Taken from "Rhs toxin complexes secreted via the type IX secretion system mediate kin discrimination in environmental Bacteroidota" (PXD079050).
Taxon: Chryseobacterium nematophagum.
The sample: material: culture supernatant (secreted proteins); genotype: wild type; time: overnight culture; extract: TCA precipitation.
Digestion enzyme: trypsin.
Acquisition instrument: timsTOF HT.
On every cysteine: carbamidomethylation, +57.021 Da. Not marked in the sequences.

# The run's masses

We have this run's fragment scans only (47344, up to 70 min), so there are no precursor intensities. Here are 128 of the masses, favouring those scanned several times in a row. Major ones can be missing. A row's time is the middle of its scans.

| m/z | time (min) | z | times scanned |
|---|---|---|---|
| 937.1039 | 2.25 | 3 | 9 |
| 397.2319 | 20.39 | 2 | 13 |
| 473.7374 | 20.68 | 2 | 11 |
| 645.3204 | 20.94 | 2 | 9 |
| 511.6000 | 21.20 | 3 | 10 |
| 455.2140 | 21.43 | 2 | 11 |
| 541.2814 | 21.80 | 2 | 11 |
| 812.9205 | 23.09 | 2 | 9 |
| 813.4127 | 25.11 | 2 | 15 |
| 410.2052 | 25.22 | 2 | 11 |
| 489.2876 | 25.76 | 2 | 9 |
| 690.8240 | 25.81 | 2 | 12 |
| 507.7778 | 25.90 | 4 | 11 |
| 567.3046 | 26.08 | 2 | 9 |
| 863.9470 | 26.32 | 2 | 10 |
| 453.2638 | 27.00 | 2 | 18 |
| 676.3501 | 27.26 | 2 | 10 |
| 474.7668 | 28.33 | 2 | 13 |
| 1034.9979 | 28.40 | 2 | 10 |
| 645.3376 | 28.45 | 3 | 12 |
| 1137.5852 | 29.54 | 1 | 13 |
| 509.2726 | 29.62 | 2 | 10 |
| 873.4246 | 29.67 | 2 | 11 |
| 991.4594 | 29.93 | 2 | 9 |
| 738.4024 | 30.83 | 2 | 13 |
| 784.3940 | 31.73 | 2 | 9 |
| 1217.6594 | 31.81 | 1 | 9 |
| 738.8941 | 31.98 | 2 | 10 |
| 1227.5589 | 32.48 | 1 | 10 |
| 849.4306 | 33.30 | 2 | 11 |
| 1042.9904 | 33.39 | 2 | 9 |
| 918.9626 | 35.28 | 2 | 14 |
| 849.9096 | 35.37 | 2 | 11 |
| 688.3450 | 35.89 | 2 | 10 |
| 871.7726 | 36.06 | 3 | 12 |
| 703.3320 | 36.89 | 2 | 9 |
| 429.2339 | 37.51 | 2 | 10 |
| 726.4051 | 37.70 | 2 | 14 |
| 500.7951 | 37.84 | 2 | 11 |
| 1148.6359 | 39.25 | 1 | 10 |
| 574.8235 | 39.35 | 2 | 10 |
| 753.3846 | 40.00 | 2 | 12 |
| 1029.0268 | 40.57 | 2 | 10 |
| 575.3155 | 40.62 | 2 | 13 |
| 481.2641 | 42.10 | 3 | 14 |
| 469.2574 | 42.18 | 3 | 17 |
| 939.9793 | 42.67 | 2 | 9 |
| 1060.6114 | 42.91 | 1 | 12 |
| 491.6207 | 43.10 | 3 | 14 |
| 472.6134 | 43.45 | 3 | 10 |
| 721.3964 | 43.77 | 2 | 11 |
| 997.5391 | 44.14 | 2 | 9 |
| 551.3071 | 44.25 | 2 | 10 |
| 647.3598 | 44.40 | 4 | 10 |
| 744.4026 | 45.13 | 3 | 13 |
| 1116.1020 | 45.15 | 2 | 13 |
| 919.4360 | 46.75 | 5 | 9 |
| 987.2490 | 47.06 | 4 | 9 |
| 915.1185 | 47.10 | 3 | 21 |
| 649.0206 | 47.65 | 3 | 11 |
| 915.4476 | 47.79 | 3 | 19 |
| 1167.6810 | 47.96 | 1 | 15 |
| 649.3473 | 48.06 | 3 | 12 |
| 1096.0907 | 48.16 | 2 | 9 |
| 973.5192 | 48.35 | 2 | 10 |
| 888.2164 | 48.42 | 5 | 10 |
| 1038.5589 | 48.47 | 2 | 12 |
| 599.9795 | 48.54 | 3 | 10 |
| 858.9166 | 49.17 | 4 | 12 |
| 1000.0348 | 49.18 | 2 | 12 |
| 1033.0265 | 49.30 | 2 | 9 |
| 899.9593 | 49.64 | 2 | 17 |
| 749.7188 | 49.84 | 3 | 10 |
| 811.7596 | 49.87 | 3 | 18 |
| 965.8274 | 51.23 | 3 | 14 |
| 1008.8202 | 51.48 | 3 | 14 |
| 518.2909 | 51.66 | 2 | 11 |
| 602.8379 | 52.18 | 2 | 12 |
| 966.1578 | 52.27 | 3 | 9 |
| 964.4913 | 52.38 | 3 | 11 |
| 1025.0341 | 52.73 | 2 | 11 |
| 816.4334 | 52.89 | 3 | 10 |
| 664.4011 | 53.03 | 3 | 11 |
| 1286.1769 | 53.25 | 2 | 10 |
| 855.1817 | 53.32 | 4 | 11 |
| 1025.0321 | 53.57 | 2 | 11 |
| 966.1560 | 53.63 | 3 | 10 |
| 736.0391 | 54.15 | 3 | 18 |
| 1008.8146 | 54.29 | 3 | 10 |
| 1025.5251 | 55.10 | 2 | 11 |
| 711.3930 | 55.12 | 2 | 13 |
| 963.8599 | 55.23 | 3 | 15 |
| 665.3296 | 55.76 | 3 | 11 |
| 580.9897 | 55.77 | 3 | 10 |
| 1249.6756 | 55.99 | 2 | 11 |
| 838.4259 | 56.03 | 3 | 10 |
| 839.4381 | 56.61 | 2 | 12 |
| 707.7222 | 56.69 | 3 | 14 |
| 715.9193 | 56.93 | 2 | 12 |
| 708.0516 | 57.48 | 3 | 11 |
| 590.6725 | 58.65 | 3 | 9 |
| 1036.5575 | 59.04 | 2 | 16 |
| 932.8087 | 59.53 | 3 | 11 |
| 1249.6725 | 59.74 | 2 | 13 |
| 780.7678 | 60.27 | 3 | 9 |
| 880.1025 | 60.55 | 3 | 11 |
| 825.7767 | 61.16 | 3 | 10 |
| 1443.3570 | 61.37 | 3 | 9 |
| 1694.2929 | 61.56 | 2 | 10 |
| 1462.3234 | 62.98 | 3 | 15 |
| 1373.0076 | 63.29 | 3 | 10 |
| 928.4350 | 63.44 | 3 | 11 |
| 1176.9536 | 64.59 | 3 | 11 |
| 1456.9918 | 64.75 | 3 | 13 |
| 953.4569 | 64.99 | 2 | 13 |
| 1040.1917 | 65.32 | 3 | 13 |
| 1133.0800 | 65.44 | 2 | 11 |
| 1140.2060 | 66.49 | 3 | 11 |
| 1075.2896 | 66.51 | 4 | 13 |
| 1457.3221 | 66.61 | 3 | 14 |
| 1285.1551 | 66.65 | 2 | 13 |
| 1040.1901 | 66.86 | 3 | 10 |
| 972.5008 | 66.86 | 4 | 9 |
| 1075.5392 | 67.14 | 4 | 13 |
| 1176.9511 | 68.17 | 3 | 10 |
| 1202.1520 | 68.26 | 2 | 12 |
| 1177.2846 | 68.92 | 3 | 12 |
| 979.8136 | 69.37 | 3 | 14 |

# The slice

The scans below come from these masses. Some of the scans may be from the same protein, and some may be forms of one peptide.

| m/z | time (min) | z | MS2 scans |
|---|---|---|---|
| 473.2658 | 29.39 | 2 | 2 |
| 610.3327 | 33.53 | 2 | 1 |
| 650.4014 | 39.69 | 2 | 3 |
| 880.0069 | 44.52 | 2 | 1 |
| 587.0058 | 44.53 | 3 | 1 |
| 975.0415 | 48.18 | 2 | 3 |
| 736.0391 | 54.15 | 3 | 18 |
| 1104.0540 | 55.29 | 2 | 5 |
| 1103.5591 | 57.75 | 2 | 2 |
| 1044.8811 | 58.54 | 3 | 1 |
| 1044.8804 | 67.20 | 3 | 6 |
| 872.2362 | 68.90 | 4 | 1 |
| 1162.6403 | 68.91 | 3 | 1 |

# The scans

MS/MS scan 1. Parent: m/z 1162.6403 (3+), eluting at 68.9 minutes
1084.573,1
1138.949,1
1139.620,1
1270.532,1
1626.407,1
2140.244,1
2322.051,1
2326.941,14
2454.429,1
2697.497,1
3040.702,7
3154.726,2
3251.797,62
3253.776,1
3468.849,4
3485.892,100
Candidate: AYPNPFVDEVTISDIANVNKVLVNDISGKLIK
Reliability: 0.60
From: T9SS C-terminal target domain-containing protein (D1632_13485, A0A3M7L789), if the peptide is right
Identified fragments: 1626.407 [y30++], 2140.244 [y20], 2697.497 [y25], 3040.702 [y28], 3154.726 [y29], 3251.797 [y30], 3485.892 [parent]

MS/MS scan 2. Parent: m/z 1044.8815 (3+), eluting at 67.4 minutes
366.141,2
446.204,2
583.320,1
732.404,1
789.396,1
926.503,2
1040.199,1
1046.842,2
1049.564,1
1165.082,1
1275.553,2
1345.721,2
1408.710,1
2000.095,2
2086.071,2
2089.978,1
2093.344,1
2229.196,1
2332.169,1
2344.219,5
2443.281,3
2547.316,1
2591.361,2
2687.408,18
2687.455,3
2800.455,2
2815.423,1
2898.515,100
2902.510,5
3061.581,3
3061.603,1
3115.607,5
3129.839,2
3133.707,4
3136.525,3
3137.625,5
Candidate: AYPNPFVDEVTISDIANVNKVLVN(deam)DISGK
Reliability: 0.20
Alternatives: AYPNPFVDEVTISDIANVN(deam)KVLVNDISGK [0.15]; AYPNPFVDEVTISDIAN(deam)VNKVLVNDISGK [0.15]
From: T9SS C-terminal target domain-containing protein (D1632_13485, A0A3M7L789), if the peptide is right
Identified fragments (top candidate): 446.204 [b4], 789.396 [b7], 2229.196 [y21], 2344.219 [y22], 2443.281 [y23], 2687.408 [y25], 2898.515 [y27], 3061.581 [y28]

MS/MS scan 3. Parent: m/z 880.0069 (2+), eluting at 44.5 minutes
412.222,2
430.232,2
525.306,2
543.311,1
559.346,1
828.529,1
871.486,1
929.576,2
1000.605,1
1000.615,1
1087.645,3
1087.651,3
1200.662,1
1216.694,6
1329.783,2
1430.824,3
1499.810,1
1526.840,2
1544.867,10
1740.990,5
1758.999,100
Candidate: TINTLESATLRLGELK
Reliability: 0.99
From: T9SS C-terminal target domain-containing protein (D1632_13485, A0A3M7L789)
Identified fragments: 412.222 [b4-H2O], 430.232 [b4], 525.306 [b5-H2O], 543.311 [b5], 559.346 [y5], 828.529 [y7], 871.486 [parent-NH3++], 929.576 [y8], 1000.615 [y9], 1087.645 [y10], 1200.662 [b11], 1216.694 [y11], 1329.783 [y12], 1430.824 [y13], 1499.810 [b14], 1526.840 [y14-H2O], 1544.867 [y14], 1758.999 [parent]

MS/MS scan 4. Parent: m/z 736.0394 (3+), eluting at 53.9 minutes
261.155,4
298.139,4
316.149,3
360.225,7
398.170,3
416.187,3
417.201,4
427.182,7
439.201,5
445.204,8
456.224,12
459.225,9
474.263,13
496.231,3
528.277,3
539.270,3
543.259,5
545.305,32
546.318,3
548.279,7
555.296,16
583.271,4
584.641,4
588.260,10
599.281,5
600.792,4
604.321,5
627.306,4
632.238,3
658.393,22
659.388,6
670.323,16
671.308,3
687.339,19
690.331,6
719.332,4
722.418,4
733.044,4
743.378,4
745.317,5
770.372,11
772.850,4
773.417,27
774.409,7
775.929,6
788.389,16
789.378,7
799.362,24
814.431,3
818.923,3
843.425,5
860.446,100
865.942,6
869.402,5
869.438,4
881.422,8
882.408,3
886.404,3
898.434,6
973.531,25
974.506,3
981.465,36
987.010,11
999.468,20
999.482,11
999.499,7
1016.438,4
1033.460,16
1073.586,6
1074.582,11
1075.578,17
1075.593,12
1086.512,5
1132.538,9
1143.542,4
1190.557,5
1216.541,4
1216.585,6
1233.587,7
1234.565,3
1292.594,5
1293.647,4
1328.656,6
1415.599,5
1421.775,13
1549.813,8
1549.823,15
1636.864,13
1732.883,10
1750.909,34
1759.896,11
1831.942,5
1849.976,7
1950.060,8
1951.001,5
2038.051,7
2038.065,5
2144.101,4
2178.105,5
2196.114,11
Candidate: AYPNPFVDEVTISDIANVNK
Reliability: 0.99
From: T9SS C-terminal target domain-containing protein (D1632_13485, A0A3M7L789)
Identified fragments: 261.155 [y2], 298.139 [int ISD-H2O], 316.149 [int ISD], 360.225 [y3], 417.201 [int TISD], 456.224 [int PNPF], 459.225 [int PFVD], 474.263 [y4], 528.277 [y5-NH3], 543.259 [b5], 545.305 [y5], 555.296 [int PNPFV], 658.393 [y6], 670.323 [int PNPFVD], 687.339 [int PFVDEV], 690.331 [b6], 773.417 [y7], 789.378 [b7], 843.425 [y8-NH3], 860.446 [y8], 886.404 [b8-H2O], 973.531 [y9], 1016.438 [b9-NH3], 1033.460 [b9], 1074.582 [y10], 1075.593 [y10 iso1], 1132.538 [b10], 1216.541 [b11-NH3], 1233.587 [b11], 1328.656 [b12-H2O]

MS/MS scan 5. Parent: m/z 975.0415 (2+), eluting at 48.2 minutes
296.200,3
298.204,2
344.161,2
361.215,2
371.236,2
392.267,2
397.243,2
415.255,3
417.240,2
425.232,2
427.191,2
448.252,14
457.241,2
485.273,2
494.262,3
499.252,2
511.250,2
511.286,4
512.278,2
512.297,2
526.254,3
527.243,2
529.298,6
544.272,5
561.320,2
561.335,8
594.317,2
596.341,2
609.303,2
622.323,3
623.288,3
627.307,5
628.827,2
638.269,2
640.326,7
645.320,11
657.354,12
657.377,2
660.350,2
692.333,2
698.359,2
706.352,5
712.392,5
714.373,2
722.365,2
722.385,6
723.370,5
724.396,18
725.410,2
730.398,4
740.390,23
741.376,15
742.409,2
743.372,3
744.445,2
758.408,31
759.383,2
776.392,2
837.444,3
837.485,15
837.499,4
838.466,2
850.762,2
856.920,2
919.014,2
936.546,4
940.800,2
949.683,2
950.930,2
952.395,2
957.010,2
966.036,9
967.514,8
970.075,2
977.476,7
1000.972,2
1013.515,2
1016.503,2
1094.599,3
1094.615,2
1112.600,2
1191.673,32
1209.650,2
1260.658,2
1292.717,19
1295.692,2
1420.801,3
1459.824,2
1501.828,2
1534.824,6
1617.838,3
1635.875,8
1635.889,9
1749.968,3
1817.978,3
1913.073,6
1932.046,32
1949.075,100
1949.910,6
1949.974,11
Candidate: ISLTNQTPGTVLYISVSR
Reliability: 0.99
From: T9SS C-terminal target domain-containing protein (D1632_13485, A0A3M7L789)
Identified fragments: 296.200 [b3-H2O], 361.215 [y3], 397.243 [b4-H2O], 415.255 [b4], 448.252 [y4], 457.241 [int LTNQ], 511.286 [b5-H2O], 512.278 [b5-NH3], 529.298 [b5], 561.335 [y5], 596.341 [y11++], 640.326 [b6-NH3], 657.354 [b6], 724.396 [y6], 740.390 [b7-H2O], 741.376 [b7-NH3], 758.408 [b7], 837.444 [b8-H2O], 837.485 [y7], 936.546 [y8], 966.036 [parent-H2O++], 1013.515 [b10], 1094.599 [b11-H2O], 1094.615 [y10], 1112.600 [b11], 1191.673 [y11], 1292.717 [y12], 1420.801 [y13], 1501.828 [b14], 1534.824 [y14], 1617.838 [y15-H2O], 1635.875 [y15], 1817.978 [y17-H2O], 1949.075 [parent]

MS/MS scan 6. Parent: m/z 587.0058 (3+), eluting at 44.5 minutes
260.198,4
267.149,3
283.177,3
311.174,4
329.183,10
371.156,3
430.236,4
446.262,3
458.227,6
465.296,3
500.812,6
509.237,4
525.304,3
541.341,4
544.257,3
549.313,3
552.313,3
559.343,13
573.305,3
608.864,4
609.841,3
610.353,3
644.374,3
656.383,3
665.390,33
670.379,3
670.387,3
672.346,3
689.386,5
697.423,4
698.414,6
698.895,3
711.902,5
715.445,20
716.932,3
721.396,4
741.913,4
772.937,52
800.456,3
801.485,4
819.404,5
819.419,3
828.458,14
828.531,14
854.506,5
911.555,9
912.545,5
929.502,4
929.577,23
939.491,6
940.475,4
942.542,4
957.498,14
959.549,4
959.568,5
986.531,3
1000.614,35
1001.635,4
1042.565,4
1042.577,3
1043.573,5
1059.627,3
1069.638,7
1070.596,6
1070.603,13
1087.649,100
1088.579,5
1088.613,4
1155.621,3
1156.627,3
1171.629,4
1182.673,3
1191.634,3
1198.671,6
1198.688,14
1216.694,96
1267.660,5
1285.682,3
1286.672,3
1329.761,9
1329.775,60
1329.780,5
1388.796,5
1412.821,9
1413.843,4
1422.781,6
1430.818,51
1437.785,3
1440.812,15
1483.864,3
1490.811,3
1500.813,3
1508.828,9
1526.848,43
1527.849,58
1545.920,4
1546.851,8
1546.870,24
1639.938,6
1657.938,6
Same neutral mass as scan 3, in a different charge state and at about the same time. The peaks in common include that scan's y5, y7, y8, y9, y10, y11, y12 and y13.
Candidate: TINTLESATLRLGELK
Reliability: 0.99
From: T9SS C-terminal target domain-containing protein (D1632_13485, A0A3M7L789)
Identified fragments: 260.198 [y2], 311.174 [b3-H2O], 329.183 [b3], 430.236 [b4], 446.262 [y4], 458.227 [int NTLE], 465.296 [y8++], 500.812 [y9++], 525.304 [b5-H2O], 541.341 [y5-H2O], 559.343 [y5], 656.383 [y12-H2O++], 665.390 [y12++], 698.414 [y6-NH3], 715.445 [y6], 772.937 [y14++], 828.531 [y7], 911.555 [y8-H2O], 912.545 [y8-NH3], 929.577 [y8], 1000.614 [y9], 1069.638 [y10-H2O], 1087.649 [y10], 1198.671 [y11-H2O], 1216.694 [y11], 1329.775 [y12], 1412.821 [y13-H2O], 1430.818 [y13], 1526.848 [y14-H2O], 1527.849 [y14-NH3], 1639.938 [y15-H2O], 1657.938 [y15]

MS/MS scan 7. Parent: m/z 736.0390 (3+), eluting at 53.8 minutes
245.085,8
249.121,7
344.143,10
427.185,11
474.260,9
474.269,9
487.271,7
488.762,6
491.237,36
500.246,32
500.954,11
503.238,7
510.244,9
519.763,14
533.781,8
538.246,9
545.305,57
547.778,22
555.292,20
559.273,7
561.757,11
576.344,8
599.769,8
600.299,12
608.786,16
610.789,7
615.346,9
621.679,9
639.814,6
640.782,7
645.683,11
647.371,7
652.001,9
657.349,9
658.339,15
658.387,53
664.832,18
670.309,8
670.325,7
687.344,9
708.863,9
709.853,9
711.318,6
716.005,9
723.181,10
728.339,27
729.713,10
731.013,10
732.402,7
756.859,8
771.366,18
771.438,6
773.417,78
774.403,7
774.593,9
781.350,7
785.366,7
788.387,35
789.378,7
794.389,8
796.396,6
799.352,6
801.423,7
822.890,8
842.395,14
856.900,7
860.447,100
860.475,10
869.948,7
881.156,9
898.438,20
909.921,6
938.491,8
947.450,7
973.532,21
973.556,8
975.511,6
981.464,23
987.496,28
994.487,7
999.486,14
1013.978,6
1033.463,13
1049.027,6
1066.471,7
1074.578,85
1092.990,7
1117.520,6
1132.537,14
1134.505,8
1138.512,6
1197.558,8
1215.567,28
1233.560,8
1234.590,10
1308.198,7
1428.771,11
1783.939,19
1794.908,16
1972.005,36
The same precursor as scan 4 and at about the same time. Shared peaks include scan 4's b10, y4, y5, y6, y7, y8, y9 and y10.
Candidate: AYPNPFVDEVTISDIANVNK
Reliability: 0.99
From: T9SS C-terminal target domain-containing protein (D1632_13485, A0A3M7L789)
Identified fragments: 344.143 [int VDE], 474.269 [y4], 487.271 [y9++], 545.305 [y5], 555.292 [int PNPFV], 658.387 [y6], 773.417 [y7], 860.447 [y8], 973.532 [y9], 1033.463 [b9], 1074.578 [y10], 1132.537 [b10], 1215.567 [b11-H2O], 1972.005 [y18]

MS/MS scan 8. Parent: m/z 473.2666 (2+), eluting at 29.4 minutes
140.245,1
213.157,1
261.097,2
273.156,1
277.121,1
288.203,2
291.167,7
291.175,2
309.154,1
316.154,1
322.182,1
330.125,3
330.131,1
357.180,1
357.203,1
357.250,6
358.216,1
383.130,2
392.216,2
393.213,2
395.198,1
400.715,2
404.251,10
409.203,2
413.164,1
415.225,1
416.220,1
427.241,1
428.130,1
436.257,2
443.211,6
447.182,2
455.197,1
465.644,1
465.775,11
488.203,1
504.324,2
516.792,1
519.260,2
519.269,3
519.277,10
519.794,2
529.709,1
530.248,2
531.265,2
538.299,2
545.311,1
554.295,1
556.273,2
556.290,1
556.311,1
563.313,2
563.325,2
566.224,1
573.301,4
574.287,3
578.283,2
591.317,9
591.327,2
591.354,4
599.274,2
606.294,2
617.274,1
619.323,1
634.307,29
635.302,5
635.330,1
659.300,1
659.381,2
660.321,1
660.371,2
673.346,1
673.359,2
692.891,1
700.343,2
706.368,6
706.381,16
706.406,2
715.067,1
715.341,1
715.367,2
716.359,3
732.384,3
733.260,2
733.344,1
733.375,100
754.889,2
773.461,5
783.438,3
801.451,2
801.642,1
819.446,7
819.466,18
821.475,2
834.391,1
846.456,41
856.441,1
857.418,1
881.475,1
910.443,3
Candidate: VLVN(deam)DISGK
Reliability: 0.99
From: T9SS C-terminal target domain-containing protein (D1632_13485, A0A3M7L789)
Identified fragments: 213.157 [b2], 273.156 [y3-H2O], 291.167 [y3], 330.131 [int VN(deam)D], 404.251 [y4], 415.225 [y8-NH3++], 443.211 [int LVN(deam)D], 519.277 [y5], 617.274 [y6-NH3], 634.307 [y6], 715.367 [y7-H2O], 733.375 [y7], 846.456 [y8]

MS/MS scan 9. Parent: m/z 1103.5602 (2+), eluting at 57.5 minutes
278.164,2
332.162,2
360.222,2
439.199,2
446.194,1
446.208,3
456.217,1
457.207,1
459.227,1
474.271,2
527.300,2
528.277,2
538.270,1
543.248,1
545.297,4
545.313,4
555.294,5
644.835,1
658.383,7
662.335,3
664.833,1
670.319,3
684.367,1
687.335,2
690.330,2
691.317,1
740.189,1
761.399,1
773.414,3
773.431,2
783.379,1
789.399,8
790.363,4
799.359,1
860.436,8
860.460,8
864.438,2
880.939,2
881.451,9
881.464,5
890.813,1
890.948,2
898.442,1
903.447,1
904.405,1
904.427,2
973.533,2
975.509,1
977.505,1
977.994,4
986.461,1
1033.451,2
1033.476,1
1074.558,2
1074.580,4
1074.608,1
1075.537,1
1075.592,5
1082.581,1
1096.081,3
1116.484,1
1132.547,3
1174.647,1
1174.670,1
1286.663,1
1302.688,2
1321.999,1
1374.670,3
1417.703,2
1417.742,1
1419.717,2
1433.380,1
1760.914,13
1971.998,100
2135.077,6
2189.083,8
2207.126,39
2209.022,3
Same neutral mass as scan 4, at another charge, but 4 min later. Recurring here: scan 4's y3, y4, y5, y6, y7, y8, y9 and y10.
Candidate: AYPNPFVDEVTISDIANVNK
Reliability: 0.99
From: T9SS C-terminal target domain-containing protein (D1632_13485, A0A3M7L789)
Identified fragments: 332.162 [b3], 360.222 [y3], 446.208 [b4], 459.227 [int PFVD], 474.271 [y4], 528.277 [y5-NH3], 543.248 [b5], 545.297 [y5], 555.294 [int PNPFV], 658.383 [y6], 662.335 [a6], 670.319 [int PNPFVD], 687.335 [int PFVDEV], 690.330 [b6], 761.399 [a7], 773.414 [y7], 789.399 [b7], 860.436 [y8], 904.427 [b8], 973.533 [y9], 977.505 [y18-H2O++], 977.994 [y18-NH3++], 1033.451 [b9], 1074.580 [y10], 1075.592 [y10 iso1], 1132.547 [b10], 1302.688 [y12], 1417.703 [y13], 1760.914 [y16], 1971.998 [y18], 2135.077 [y19]

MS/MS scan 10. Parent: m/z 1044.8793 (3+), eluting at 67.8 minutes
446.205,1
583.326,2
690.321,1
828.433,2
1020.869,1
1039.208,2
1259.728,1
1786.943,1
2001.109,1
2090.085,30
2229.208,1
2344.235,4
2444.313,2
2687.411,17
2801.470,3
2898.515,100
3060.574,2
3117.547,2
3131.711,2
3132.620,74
Candidate: AYPNPFVDEVTISDIANVNKVLVN(deam)DISGK
Reliability: 0.30
Alternatives: AYPNPFVDEVTISDIANVN(deam)KVLVNDISGK [0.25]; AYPNPFVDEVTISDIAN(deam)VNKVLVNDISGK [0.25]
From: T9SS C-terminal target domain-containing protein (D1632_13485, A0A3M7L789), if the peptide is right
Identified fragments (top candidate): 446.205 [b4], 690.321 [b6], 1039.208 [parent-NH3+++], 1786.943 [y17], 2001.109 [y19], 2229.208 [y21], 2344.235 [y22], 2687.411 [y25], 2801.470 [y26], 2898.515 [y27], 3132.620 [parent]

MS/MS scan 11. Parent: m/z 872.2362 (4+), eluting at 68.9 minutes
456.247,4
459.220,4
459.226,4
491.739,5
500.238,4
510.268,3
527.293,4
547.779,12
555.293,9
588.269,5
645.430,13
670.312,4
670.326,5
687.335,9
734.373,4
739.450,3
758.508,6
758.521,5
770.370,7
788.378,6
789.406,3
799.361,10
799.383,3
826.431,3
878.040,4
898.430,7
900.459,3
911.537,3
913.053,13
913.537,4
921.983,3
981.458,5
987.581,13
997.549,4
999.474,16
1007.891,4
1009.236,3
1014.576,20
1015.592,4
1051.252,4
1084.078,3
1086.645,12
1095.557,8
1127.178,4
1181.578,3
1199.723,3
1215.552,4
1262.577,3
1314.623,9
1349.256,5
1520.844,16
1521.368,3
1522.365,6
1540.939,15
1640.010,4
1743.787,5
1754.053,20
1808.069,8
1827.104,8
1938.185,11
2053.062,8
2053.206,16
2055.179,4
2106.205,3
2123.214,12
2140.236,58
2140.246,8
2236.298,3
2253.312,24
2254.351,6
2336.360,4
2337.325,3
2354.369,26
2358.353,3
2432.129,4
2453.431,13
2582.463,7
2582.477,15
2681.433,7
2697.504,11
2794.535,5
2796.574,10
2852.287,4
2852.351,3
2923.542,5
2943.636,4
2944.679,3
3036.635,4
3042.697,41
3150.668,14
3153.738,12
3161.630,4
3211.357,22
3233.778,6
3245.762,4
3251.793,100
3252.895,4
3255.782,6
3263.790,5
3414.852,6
Relative to scan 9, the neutral mass is about 1279.81 Da heavier. Shifted by that mass: that scan's y3 to 1640.010 (y15 here), y4 to 1754.053 (y16 here), y6 to 1938.185 (y18 here), y7 to 2053.206 (y19 here), y8 to 2140.236 (y20 here).
Candidate: AYPNPFVDEVTISDIANVNKVLVNDISGKLIK
Reliability: 0.99
From: T9SS C-terminal target domain-containing protein (D1632_13485, A0A3M7L789)
Identified fragments: 459.226 [int PFVD], 555.293 [int PNPFV], 588.269 [int PFVDE], 645.430 [y6], 687.335 [int PFVDEV], 758.508 [y7], 913.053 [y17++], 987.581 [y9], 1086.645 [y10], 1349.256 [y25++], 1520.844 [y28++], 1540.939 [y14], 1640.010 [y15], 1754.053 [y16], 1808.069 [y17-NH3], 1938.185 [y18], 2053.206 [y19], 2123.214 [y20-NH3], 2140.236 [y20], 2236.298 [y21-NH3], 2253.312 [y21], 2336.360 [y22-H2O], 2337.325 [y22-NH3], 2354.369 [y22], 2453.431 [y23], 2582.477 [y24], 2697.504 [y25], 2796.574 [y26], 2943.636 [y27], 3233.778 [y30-H2O], 3251.793 [y30], 3414.852 [y31]

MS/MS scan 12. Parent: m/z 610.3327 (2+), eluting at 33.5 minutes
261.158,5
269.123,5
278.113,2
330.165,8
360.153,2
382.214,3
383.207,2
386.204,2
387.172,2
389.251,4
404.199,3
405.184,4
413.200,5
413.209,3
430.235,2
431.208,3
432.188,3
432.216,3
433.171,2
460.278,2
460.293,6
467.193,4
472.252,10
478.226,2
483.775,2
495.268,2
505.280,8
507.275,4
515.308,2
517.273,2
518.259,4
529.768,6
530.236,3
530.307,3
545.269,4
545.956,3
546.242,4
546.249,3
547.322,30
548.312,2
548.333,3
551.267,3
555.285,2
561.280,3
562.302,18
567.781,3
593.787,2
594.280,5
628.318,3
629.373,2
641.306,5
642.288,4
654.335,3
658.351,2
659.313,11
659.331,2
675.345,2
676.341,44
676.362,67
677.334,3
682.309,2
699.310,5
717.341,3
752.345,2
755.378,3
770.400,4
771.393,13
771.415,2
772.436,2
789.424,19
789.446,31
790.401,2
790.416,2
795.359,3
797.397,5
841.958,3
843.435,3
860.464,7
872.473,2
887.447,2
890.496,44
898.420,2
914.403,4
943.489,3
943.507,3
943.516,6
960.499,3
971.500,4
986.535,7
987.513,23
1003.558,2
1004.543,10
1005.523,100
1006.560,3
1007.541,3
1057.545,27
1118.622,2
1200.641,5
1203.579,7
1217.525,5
Candidate: TIN(deam)TLESATLR
Reliability: 0.98
From: T9SS C-terminal target domain-containing protein (D1632_13485, A0A3M7L789)
Identified fragments: 330.165 [b3], 389.251 [y3], 413.200 [b4-H2O], 431.208 [b4], 460.293 [y4], 547.322 [y5], 658.351 [y6-H2O], 659.331 [y6-NH3], 676.362 [y6], 789.446 [y7], 890.496 [y8], 987.513 [y9-H2O], 1005.523 [y9]

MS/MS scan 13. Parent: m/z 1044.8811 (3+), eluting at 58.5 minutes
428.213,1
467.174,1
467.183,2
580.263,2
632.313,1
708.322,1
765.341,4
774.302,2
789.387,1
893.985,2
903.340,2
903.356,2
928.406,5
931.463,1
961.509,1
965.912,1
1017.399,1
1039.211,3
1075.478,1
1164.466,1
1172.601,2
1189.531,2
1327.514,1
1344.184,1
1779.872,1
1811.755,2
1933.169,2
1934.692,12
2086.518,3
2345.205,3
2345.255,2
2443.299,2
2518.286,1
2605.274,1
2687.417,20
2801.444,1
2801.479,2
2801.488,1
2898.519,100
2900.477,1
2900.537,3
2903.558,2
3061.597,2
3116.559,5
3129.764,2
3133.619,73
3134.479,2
Candidate: AYPNPFVDEVTISDIANVNKVLVN(deam)DISGK
Reliability: 0.25
Alternatives: AYPNPFVDEVTISDIANVN(deam)KVLVNDISGK [0.20]; AYPNPFVDEVTISDIAN(deam)VNKVLVNDISGK [0.20]
From: T9SS C-terminal target domain-containing protein (D1632_13485, A0A3M7L789), if the peptide is right
Identified fragments (top candidate): 789.387 [b7], 893.985 [y17++], 1039.211 [parent-NH3+++], 1172.601 [y22++], 1344.184 [y25++], 2443.299 [y23], 2687.417 [y25], 2801.444 [y26], 2898.519 [y27], 3061.597 [y28]

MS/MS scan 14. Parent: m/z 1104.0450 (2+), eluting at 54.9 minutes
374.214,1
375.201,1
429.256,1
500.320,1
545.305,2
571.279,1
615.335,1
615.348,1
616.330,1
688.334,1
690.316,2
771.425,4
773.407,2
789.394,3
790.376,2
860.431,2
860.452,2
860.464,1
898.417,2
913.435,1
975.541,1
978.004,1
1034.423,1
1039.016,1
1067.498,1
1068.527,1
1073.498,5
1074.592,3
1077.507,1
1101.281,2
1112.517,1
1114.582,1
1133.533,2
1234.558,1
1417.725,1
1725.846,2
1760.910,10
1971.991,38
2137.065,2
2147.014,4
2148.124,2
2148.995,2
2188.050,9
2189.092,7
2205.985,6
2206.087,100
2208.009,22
Against scan 9, this peptide measures about 0.97 Da heavier. Shared peaks include that scan's y5, y7, y8, y10, y13 and y16. Moved by the same mass: scan 9's b7 to 790.376, b10 to 1133.533.
Candidate: AYPN(deam)PFVDEVTISDIANVNK
Reliability: 0.65
From: T9SS C-terminal target domain-containing protein (D1632_13485, A0A3M7L789), if the peptide is right
Identified fragments: 545.305 [y5], 773.407 [y7], 790.376 [b7], 860.452 [y8], 978.004 [y18-H2O++], 1068.527 [y19++], 1074.592 [y10], 1133.533 [b10], 1234.558 [b11], 1417.725 [y13], 1760.910 [y16]

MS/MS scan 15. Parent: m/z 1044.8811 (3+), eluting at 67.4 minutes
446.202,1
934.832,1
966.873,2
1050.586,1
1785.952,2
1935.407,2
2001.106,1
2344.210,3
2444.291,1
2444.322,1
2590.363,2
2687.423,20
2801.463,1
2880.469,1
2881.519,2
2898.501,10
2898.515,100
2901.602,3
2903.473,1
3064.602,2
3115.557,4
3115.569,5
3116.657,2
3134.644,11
Candidate: AYPNPFVDEVTISDIANVNKVLVN(deam)DISGK
Reliability: 0.25
Alternatives: AYPNPFVDEVTISDIANVN(deam)KVLVNDISGK [0.25]; AYPNPFVDEVTISDIAN(deam)VNKVLVNDISGK [0.25]
From: T9SS C-terminal target domain-containing protein (D1632_13485, A0A3M7L789), if the peptide is right
Identified fragments (top candidate): 446.202 [b4], 1050.586 [y20++], 2001.106 [y19], 2344.210 [y22], 2590.363 [y24], 2687.423 [y25], 2801.463 [y26], 2881.519 [y27-NH3], 2898.515 [y27]

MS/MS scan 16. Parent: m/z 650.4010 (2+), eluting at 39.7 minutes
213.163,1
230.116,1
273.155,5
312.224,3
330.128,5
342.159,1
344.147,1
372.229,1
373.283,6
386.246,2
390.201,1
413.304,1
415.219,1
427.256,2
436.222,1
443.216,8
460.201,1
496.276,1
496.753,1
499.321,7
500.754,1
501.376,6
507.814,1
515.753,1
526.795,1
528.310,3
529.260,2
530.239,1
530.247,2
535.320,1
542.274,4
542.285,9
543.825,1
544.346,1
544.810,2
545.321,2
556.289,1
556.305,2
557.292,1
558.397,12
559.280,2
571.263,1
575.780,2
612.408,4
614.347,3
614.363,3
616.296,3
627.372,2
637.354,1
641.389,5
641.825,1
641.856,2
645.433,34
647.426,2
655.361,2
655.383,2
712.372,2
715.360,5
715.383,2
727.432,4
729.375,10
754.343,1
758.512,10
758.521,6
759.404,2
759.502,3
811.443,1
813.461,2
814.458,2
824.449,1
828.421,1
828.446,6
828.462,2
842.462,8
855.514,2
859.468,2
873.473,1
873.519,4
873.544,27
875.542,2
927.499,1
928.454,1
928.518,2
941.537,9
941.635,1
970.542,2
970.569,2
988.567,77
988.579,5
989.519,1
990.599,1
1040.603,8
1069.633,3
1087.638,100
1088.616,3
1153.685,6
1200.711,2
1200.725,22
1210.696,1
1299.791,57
Relative to scan 8, the neutral mass is about 354.27 Da heavier. Recurring here: that scan's b2. Shifted by that mass: scan 8's y3 to 645.433 (y6 here), y4 to 758.512 (y7 here), y5 to 873.544 (y8 here), y6 to 988.567 (y9 here), y7 to 1087.638 (y10 here).
Candidate: VLVN(deam)DISGKLIK
Reliability: 0.99
From: T9SS C-terminal target domain-containing protein (D1632_13485, A0A3M7L789)
Identified fragments: 213.163 [b2], 273.155 [int SGK], 312.224 [b3], 330.128 [int VN(deam)D], 344.147 [int N(deam)DI], 373.283 [y3], 427.256 [b4], 443.216 [int LVN(deam)D], 501.376 [y4], 535.320 [y10-H2O++], 542.285 [b5], 558.397 [y5], 627.372 [a6], 637.354 [b6-H2O], 641.389 [parent-H2O++], 645.433 [y6], 655.361 [b6], 758.512 [y7], 855.514 [y8-H2O], 873.544 [y8], 927.499 [b9], 970.569 [y9-H2O], 988.567 [y9], 1040.603 [b10], 1069.633 [y10-H2O], 1087.638 [y10], 1153.685 [b11], 1200.725 [y11], 1299.791 [parent]

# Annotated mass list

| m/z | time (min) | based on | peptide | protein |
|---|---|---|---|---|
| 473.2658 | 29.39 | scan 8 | VLVN(deam)DISGK | T9SS C-terminal target domain-containing protein (A0A3M7L789) |
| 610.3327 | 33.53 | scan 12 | TIN(deam)TLESATLR | T9SS C-terminal target domain-containing protein (A0A3M7L789) |
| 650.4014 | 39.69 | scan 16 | VLVN(deam)DISGKLIK | T9SS C-terminal target domain-containing protein (A0A3M7L789) |
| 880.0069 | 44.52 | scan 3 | TINTLESATLRLGELK | T9SS C-terminal target domain-containing protein (A0A3M7L789) |
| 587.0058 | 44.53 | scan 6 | TINTLESATLRLGELK | T9SS C-terminal target domain-containing protein (A0A3M7L789) |
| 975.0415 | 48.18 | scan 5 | ISLTNQTPGTVLYISVSR | T9SS C-terminal target domain-containing protein (A0A3M7L789) |
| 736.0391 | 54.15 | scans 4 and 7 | AYPNPFVDEVTISDIANVNK | T9SS C-terminal target domain-containing protein (A0A3M7L789) |
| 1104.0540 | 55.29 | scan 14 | AYPN(deam)PFVDEVTISDIANVNK (uncertain) | T9SS C-terminal target domain-containing protein (A0A3M7L789), if the peptide is right |
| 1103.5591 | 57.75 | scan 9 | AYPNPFVDEVTISDIANVNK | T9SS C-terminal target domain-containing protein (A0A3M7L789) |
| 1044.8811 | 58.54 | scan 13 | AYPNPFVDEVTISDIANVNKVLVN(deam)DISGK (only a guess) | T9SS C-terminal target domain-containing protein (A0A3M7L789), if the peptide is right |
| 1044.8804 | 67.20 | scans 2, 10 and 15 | AYPNPFVDEVTISDIANVNKVLVN(deam)DISGK (only a guess) | T9SS C-terminal target domain-containing protein (A0A3M7L789), if the peptide is right |
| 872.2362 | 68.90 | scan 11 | AYPNPFVDEVTISDIANVNKVLVNDISGKLIK | T9SS C-terminal target domain-containing protein (A0A3M7L789) |
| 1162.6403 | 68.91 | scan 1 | AYPNPFVDEVTISDIANVNKVLVNDISGKLIK (uncertain) | T9SS C-terminal target domain-containing protein (A0A3M7L789), if the peptide is right |

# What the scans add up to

- Scans 3, 4, 5, 6, 7, 8, 9, 11, 12 and 16: 7 peptides of T9SS C-terminal target domain-containing protein (D1632_13485, A0A3M7L789). These scans cover residues 32-49 and 86-133 of its 156 residues. Scans 1, 2, 10, 13, 14 and 15 may belong here too.